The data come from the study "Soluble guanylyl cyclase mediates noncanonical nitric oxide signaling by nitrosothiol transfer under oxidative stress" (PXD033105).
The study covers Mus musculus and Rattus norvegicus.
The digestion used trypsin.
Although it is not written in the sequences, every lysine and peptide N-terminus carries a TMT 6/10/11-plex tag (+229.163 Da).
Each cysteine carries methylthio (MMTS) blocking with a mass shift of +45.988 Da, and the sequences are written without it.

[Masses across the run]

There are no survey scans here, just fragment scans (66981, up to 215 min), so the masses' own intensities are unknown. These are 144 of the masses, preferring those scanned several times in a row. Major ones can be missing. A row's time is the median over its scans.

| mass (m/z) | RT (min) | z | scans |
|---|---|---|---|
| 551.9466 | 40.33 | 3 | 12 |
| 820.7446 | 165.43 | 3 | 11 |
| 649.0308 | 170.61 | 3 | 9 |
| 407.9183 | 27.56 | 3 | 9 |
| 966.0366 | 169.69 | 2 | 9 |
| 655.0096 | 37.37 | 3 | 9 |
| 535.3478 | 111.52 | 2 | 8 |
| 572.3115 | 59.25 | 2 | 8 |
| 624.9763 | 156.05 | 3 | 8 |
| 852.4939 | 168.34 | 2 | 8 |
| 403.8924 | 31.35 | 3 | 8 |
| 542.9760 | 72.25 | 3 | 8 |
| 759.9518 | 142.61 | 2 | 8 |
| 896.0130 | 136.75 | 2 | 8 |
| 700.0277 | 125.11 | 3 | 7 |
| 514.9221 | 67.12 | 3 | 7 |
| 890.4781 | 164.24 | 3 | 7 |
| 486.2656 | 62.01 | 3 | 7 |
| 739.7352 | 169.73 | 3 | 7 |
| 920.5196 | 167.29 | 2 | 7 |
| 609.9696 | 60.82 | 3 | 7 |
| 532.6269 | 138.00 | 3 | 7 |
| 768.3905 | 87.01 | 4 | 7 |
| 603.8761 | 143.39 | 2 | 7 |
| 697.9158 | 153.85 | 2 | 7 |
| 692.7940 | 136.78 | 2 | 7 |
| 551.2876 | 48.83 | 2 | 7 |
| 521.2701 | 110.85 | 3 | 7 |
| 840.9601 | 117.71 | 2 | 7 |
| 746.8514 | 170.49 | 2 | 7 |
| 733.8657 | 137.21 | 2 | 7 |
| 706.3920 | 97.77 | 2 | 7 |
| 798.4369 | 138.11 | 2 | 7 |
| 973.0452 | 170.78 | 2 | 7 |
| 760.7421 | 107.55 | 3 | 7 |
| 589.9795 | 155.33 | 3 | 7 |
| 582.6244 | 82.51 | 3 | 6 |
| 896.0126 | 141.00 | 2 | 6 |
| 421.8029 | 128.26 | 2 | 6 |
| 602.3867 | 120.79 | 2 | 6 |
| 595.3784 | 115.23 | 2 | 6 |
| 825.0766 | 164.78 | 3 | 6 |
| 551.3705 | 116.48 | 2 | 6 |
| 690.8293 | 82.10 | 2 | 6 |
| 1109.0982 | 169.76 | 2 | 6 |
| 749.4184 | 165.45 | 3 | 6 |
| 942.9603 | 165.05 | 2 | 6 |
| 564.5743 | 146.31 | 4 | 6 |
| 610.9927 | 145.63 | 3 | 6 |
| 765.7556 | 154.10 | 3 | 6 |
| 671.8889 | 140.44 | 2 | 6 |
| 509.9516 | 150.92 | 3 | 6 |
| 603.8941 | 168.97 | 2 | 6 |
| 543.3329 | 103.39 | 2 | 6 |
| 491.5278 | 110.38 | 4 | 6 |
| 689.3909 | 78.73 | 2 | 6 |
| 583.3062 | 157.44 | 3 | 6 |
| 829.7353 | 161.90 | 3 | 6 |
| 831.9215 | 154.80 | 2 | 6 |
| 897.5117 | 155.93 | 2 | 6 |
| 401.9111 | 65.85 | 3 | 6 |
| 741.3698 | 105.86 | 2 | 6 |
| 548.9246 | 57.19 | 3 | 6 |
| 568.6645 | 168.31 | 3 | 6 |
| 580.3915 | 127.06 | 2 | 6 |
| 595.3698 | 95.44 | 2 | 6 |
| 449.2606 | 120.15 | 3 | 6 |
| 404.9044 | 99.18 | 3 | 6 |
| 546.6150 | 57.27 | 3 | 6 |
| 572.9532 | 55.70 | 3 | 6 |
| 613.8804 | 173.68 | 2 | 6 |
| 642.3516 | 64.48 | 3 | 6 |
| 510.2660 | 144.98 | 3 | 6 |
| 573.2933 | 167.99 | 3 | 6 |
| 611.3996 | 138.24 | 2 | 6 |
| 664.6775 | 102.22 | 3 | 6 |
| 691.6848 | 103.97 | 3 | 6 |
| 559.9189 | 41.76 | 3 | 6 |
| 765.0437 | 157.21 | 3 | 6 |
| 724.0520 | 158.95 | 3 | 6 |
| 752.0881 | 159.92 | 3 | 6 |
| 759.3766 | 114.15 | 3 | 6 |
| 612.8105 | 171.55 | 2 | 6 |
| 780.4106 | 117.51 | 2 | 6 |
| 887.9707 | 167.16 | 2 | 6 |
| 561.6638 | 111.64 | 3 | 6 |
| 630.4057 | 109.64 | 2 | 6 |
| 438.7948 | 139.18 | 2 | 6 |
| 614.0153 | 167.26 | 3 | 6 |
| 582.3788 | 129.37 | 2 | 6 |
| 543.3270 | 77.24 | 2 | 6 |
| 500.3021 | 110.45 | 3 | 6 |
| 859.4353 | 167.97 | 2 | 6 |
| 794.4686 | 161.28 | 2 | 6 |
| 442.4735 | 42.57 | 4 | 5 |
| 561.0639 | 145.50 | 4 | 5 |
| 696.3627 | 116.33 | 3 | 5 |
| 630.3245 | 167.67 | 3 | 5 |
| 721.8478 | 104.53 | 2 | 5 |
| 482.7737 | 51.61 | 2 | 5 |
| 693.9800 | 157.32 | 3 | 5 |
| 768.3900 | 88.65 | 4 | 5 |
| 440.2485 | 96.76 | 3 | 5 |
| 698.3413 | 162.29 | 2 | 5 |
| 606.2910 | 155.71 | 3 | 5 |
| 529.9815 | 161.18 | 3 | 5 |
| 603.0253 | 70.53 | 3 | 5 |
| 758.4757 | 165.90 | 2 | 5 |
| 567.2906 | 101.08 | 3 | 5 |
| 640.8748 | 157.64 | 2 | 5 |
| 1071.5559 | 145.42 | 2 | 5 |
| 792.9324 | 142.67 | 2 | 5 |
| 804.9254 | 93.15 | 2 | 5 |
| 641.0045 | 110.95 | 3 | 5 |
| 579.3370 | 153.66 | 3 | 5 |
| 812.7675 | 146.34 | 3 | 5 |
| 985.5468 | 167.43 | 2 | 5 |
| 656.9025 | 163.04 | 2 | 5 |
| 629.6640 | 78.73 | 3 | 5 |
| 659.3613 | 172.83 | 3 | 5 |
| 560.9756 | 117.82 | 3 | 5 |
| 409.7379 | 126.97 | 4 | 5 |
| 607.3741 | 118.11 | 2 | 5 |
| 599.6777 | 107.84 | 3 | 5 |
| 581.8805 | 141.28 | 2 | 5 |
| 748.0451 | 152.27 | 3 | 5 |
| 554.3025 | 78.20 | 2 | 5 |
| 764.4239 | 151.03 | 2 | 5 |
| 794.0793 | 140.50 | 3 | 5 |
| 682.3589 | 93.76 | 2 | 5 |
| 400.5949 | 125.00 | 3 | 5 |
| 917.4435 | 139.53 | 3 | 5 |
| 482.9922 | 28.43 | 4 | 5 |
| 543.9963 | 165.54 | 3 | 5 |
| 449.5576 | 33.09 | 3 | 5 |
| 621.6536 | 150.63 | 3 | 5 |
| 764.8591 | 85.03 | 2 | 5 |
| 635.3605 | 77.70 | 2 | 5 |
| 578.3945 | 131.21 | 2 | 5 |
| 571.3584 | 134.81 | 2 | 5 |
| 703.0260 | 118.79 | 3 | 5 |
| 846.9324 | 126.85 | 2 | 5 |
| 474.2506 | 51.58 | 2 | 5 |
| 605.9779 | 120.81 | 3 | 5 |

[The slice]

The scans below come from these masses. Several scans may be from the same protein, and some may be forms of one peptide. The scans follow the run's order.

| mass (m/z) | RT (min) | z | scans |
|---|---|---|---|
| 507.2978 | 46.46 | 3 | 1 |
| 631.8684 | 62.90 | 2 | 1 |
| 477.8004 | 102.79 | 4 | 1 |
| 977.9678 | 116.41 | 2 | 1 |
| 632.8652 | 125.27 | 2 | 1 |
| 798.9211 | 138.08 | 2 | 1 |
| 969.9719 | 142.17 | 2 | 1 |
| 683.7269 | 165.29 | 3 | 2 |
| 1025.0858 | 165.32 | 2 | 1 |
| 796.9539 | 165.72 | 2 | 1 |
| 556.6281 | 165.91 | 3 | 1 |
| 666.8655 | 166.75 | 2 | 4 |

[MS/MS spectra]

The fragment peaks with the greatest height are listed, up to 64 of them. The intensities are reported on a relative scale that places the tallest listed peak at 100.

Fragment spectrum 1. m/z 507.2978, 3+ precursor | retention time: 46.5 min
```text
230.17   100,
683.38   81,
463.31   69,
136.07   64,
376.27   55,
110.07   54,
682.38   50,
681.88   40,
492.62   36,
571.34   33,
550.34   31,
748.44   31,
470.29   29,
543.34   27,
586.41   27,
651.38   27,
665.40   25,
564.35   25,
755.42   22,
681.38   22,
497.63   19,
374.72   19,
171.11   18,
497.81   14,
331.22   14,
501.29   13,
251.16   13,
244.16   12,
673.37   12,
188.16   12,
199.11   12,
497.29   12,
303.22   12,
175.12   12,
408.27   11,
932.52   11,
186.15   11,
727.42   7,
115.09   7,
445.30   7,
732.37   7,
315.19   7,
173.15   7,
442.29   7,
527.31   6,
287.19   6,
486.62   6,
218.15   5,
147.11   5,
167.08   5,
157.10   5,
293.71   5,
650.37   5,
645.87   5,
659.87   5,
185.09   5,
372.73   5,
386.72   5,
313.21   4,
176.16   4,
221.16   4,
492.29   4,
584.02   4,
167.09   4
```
Candidate: TRTPSPTSSK 99%
Protein: Adenylyl cyclase-associated protein 2 (Cap2, P52481, Rattus norvegicus)
Identified fragments: 376.27: y1, 463.31: y2, 550.34: y3, 651.38: y4, 748.44: y5, 374.72: y5 2+, 932.52: y7, 331.22: b1, 244.16: b2 2+, 386.72: b5 2+, 445.30: y2-H2O, 470.29: b2-NH3, 571.34: b3-NH3, 755.42: b5-NH3, 303.22: a1, 501.29: precursor-H2O 3+, 230.17: cleaved tag

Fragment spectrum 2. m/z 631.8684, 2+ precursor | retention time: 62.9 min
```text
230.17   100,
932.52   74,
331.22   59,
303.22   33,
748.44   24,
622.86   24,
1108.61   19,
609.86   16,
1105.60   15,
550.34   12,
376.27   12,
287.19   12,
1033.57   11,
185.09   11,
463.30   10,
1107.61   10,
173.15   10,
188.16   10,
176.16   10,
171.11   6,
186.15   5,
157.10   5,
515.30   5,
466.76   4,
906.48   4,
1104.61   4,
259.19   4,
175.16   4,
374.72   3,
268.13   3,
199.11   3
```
Compared with scan 1, the neutral mass is about 257.15 Da lighter. Recurring here: scan 1's b1, y1, y2, y3, y5, y5 2+ and y7.
Candidate: TPSPTSSK 98%
Protein: Adenylyl cyclase-associated protein 2 (Cap2, P52481, Rattus norvegicus)
Identified fragments: 376.27: y1, 463.30: y2, 550.34: y3, 748.44: y5, 374.72: y5 2+, 932.52: y7, 466.76: y7 2+, 331.22: b1, 515.30: b3, 303.22: a1, 622.86: precursor-H2O 2+, 157.10: internal PS-CO, 171.11: internal PT-CO, 185.09: internal PS, 199.11: internal PT, 230.17: cleaved tag

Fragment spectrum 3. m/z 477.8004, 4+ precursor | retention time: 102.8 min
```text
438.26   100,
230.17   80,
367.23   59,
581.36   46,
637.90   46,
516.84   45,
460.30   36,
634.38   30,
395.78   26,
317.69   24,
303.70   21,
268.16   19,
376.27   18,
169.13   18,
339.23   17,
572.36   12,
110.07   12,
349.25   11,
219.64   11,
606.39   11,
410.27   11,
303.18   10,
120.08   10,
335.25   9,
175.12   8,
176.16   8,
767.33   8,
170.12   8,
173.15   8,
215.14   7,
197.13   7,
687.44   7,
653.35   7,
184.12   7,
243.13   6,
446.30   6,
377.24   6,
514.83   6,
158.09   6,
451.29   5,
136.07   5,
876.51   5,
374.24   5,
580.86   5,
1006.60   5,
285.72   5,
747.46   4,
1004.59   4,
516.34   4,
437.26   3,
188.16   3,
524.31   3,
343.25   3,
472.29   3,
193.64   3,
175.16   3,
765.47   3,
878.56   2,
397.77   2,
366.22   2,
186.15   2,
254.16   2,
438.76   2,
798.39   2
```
Candidate: HAPVLELEGKK 99%
Protein: Adenylyl cyclase-associated protein 2 (Cap2, P52481, Rattus norvegicus)
Identified fragments: 376.27: y1, 395.78: y3 2+, 460.30: y4 2+, 516.84: y5 2+, 581.36: y6 2+, 637.90: y7 2+, 687.44: y8 2+, 367.23: b1, 184.12: b1 2+, 438.26: b2, 219.64: b2 2+, 268.16: b3 2+, 634.38: b4, 317.69: b4 2+, 747.46: b5, 374.24: b5 2+, 876.51: b6, 438.76: b6 2+, 451.29: y4-H2O 2+, 572.36: y6-H2O 2+, 339.23: a1, 410.27: a2, 606.39: a4, 169.13: internal PV-CO, 197.13: internal PV, 215.14: internal LE-CO, 243.13: internal LE, 110.07: Imm-H, 230.17: cleaved tag

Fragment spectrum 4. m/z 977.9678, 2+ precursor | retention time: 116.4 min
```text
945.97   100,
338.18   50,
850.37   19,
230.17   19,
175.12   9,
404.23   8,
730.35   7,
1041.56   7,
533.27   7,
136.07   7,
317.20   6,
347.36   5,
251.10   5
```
Candidate: SSEM[Oxidation]NVLVPQGDDYR 90%
Protein: Adenylyl cyclase-associated protein 2 (Cap2, P52481, Rattus norvegicus)
Identified fragments: 175.12: y1, 338.18: y2, 850.37: y7, 317.20: b1, 404.23: b2, 533.27: b3, 730.35: b5-CH4SO, 945.97: precursor-CH4SO 2+, 136.07: Imm-Y, 230.17: cleaved tag

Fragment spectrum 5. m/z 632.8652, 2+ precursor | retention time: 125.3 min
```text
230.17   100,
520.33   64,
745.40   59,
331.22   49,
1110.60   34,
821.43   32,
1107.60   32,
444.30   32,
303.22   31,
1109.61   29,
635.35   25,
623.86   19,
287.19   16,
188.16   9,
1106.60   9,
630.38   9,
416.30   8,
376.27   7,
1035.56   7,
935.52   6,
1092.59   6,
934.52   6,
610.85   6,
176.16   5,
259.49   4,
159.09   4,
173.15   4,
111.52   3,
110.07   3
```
Candidate: TIWDGSK 99%
Protein: Adenylyl cyclase-associated protein 2 (Cap2, P52481, Rattus norvegicus)
Identified fragments: 376.27: y1, 520.33: y3, 635.35: y4, 821.43: y5, 934.52: y6, 331.22: b1, 444.30: b2, 630.38: b3, 745.40: b4, 303.22: a1, 416.30: a2, 623.86: precursor-H2O 2+, 159.09: Imm-W, 230.17: cleaved tag, 935.52: y6 isotope

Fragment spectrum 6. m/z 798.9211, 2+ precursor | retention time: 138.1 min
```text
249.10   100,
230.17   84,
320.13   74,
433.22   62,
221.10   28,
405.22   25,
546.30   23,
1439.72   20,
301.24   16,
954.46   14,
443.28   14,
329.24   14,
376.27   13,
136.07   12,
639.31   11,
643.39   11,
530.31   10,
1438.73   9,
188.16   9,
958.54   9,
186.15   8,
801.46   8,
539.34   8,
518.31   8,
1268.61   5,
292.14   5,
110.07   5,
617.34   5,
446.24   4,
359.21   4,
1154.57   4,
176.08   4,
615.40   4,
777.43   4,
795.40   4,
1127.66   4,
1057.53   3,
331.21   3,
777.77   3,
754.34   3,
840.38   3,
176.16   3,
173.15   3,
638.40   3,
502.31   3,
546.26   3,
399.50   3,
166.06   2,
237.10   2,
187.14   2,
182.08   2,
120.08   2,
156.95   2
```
Candidate: VNSITVDNCK 99%
Protein: Adenylyl cyclase-associated protein 2 (Cap2, P52481, Rattus norvegicus)
Identified fragments: 376.27: y1, 639.31: y3, 754.34: y4, 954.46: y6, 1154.57: y8, 1268.61: y9, 329.24: b1, 443.28: b2, 530.31: b3, 643.39: b4, 958.54: b7, 301.24: a1, 502.31: a3, 615.40: a4, 230.17: cleaved tag
Likely co-fragmented peptide: ESYSVYVYK (2+, m/z 798.44): 446.24: b2, 539.34: y2, 638.40: y3, 795.40: b5, 801.46: y4, 1057.53: b7

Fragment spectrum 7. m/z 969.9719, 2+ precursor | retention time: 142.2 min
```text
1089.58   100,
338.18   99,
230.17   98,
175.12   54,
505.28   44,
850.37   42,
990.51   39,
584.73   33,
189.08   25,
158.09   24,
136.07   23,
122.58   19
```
Compared with scan 4, this peptide measures about 15.99 Da lighter. The peaks in common include scan 4's y1, y2 and y7.
Candidate: SSEMNVLVPQGDDYR 90%
Protein: Adenylyl cyclase-associated protein 2 (Cap2, P52481, Rattus norvegicus)
Identified fragments: 175.12: y1, 338.18: y2, 850.37: y7, 990.51: b7, 1089.58: b8, 158.09: y1-NH3, 505.28: a3, 136.07: Imm-Y, 230.17: cleaved tag

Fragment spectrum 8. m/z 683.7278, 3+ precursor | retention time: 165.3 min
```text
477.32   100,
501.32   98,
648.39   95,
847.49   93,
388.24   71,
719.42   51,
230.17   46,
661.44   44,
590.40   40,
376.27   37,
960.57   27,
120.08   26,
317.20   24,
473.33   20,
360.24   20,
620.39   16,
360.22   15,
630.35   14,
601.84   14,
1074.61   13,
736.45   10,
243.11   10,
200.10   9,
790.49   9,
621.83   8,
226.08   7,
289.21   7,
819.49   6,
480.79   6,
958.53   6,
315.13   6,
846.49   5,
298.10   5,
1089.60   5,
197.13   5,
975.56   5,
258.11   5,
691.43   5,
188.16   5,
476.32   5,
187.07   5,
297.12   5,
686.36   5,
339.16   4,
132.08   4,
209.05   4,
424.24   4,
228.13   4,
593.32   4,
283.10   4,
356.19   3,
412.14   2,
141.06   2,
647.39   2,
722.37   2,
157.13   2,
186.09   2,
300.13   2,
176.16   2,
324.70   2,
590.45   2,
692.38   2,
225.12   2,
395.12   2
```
Candidate: SALFAQLNQGEAITK 99%
Protein: Adenylyl cyclase-associated protein 2 (Cap2, P52481, Rattus norvegicus)
Identified fragments: 376.27: y1, 477.32: y2, 590.40: y3, 661.44: y4, 790.49: y5, 975.56: y7, 1089.60: y8, 317.20: b1, 388.24: b2, 501.32: b3, 648.39: b4, 719.42: b5, 847.49: b6, 960.57: b7, 1074.61: b8, 958.53: y7-NH3, 289.21: a1, 360.24: a2, 473.33: a3, 620.39: a4, 691.43: a5, 819.49: a6, 186.09: internal QG, 187.07: internal GE, 200.10: internal AQ, 228.13: internal LN, 243.11: internal NQ, 258.11: internal GEA, 297.12: internal QGE-H2O, 300.13: internal NQG, 315.13: internal QGE, 356.19: internal QLN, 120.08: Imm-F, 230.17: cleaved tag

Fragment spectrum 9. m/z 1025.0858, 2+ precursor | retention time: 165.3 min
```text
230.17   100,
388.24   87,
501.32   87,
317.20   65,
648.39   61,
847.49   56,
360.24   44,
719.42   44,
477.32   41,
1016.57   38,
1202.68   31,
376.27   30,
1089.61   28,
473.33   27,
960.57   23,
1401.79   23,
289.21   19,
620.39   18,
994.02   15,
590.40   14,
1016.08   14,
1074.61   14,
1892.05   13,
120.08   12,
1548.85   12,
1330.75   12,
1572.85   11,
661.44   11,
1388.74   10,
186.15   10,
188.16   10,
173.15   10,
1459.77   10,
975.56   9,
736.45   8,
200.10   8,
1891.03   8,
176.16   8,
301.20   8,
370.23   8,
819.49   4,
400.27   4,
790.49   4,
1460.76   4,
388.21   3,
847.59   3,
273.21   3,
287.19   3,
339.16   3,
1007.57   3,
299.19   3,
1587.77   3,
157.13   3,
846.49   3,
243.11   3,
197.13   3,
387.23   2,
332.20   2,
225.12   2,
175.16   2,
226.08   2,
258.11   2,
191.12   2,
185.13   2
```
Same neutral mass as scan 8, in a different charge state and at about the same time. Shared peaks include scan 8's b8, y1, y2, y3, y4, y5, y7 and y8.
Candidate: SALFAQLNQGEAITK 99%
Protein: Adenylyl cyclase-associated protein 2 (Cap2, P52481, Rattus norvegicus)
Identified fragments: 376.27: y1, 477.32: y2, 590.40: y3, 661.44: y4, 790.49: y5, 975.56: y7, 1089.61: y8, 1330.75: y10, 1401.79: y11, 1548.85: y12, 317.20: b1, 388.24: b2, 501.32: b3, 648.39: b4, 719.42: b5, 847.49: b6, 960.57: b7, 1074.61: b8, 1388.74: b11, 1459.77: b12, 1572.85: b13, 370.23: b2-H2O, 289.21: a1, 360.24: a2, 473.33: a3, 620.39: a4, 819.49: a6, 1016.08: precursor-H2O 2+, 1016.57: precursor-NH3 2+, 157.13: internal AL-CO, 185.13: internal AL, 200.10: internal AQ, 243.11: internal NQ, 258.11: internal GEA, 332.20: internal ALF, 120.08: Imm-F, 230.17: cleaved tag

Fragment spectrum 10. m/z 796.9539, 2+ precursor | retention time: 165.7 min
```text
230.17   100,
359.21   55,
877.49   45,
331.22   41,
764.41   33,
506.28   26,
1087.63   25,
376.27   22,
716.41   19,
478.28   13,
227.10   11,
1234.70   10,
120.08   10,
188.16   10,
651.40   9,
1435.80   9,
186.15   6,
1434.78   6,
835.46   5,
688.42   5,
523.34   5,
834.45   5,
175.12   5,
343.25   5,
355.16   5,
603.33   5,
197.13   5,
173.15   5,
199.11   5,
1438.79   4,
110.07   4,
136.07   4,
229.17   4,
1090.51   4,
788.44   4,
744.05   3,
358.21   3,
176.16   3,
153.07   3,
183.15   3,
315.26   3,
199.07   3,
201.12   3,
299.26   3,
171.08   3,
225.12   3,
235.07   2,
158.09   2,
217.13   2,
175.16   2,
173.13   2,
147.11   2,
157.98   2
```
Candidate: EFPIPEQFK 99%
Protein: Adenylyl cyclase-associated protein 2 (Cap2, P52481, Rattus norvegicus)
Identified fragments: 376.27: y1, 523.34: y2, 651.40: y3, 877.49: y5, 1087.63: y7, 1234.70: y8, 359.21: b1, 506.28: b2, 603.33: b3, 716.41: b4, 331.22: a1, 478.28: a2, 688.42: a4, 788.44: precursor-NH3 2+, 199.11: internal PE-CO, 227.10: internal PE, 355.16: internal PEQ, 120.08: Imm-F, 230.17: cleaved tag

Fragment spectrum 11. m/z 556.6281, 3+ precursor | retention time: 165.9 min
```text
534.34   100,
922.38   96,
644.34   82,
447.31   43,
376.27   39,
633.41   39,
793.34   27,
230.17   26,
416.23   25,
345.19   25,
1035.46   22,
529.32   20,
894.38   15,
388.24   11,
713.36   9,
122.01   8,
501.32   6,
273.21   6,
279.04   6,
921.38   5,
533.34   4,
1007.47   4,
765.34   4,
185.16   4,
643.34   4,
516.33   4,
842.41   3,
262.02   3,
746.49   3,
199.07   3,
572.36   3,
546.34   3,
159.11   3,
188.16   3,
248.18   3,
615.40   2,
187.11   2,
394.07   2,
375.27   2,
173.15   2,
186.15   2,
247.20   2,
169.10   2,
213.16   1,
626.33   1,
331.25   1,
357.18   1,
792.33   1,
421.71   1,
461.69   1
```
Candidate: DALDCEIVSAK 99%
Protein: Adenylyl cyclase-associated protein 2 (Cap2, P52481, Rattus norvegicus)
Identified fragments: 376.27: y1, 447.31: y2, 534.34: y3, 633.41: y4, 746.49: y5, 345.19: b1, 416.23: b2, 529.32: b3, 644.34: b4, 793.34: b5, 922.38: b6, 1035.46: b7, 516.33: y3-H2O, 615.40: y4-H2O, 626.33: b4-H2O, 388.24: a2, 501.32: a3, 765.34: a5, 894.38: a6, 1007.47: a7, 159.11: internal VS-CO, 169.10: internal VS-H2O, 185.16: internal IV-CO, 187.11: internal VS, 213.16: internal IV, 279.04: internal CE, 394.07: internal DCE, 230.17: cleaved tag

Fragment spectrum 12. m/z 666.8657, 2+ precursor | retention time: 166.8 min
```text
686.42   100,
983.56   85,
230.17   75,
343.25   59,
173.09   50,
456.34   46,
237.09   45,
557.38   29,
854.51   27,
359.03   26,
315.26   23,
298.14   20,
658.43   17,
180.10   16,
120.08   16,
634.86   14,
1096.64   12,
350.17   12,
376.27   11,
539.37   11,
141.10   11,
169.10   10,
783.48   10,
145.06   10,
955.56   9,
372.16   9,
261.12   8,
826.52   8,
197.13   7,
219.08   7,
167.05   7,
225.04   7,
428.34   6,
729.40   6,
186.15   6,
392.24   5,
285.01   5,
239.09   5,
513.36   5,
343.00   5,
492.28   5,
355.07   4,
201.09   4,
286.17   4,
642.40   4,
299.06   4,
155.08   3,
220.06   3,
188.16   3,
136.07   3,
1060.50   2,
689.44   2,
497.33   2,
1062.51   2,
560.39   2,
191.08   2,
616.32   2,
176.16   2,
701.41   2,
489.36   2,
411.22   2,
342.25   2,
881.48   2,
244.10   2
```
Candidate: LITEPAEIM[Oxidation]A 99%
Protein: Adenylyl cyclase-associated protein 2 (Cap2, P52481, Rattus norvegicus)
Identified fragments: 237.09: y2, 350.17: y3, 343.25: b1, 456.34: b2, 557.38: b3, 686.42: b4, 783.48: b5, 854.51: b6, 983.56: b7, 1096.64: b8, 173.09: y2-CH4SO, 219.08: y2-H2O, 286.17: y3-CH4SO, 539.37: b3-H2O, 315.26: a1, 428.34: a2, 658.43: a4, 826.52: a6, 955.56: a7, 634.86: precursor-CH4SO 2+, 141.10: internal PA-CO, 169.10: internal PA, 201.09: internal AE, 261.12: internal IM[Oxidation], 298.14: internal EPA, 411.22: internal PAEI, 230.17: cleaved tag

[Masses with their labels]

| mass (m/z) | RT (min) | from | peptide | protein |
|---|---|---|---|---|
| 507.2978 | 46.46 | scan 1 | TRTPSPTSSK | Cap2 |
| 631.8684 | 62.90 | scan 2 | TPSPTSSK | Cap2 |
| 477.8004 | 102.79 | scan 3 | HAPVLELEGKK | Cap2 |
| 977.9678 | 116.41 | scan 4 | SSEM[Oxidation]NVLVPQGDDYR | Cap2 |
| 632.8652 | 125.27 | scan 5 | TIWDGSK | Cap2 |
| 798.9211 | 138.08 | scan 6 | VNSITVDNCK | Cap2 |
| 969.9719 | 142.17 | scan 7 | SSEMNVLVPQGDDYR | Cap2 |
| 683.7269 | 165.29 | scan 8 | SALFAQLNQGEAITK | Cap2 |
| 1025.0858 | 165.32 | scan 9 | SALFAQLNQGEAITK | Cap2 |
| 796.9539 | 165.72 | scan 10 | EFPIPEQFK | Cap2 |
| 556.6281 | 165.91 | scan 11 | DALDCEIVSAK | Cap2 |
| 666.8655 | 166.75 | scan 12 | LITEPAEIM[Oxidation]A | Cap2 |

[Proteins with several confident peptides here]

- Scans 1, 2, 3, 4, 5, 6, 7, 8, 9, 10, 11 and 12: 10 peptides of Adenylyl cyclase-associated protein 2 (Cap2, P52481, Rattus norvegicus). These scans cover residues 262-276, 305-314, 321-331, 370-379 and 426-477 of its 477 residues.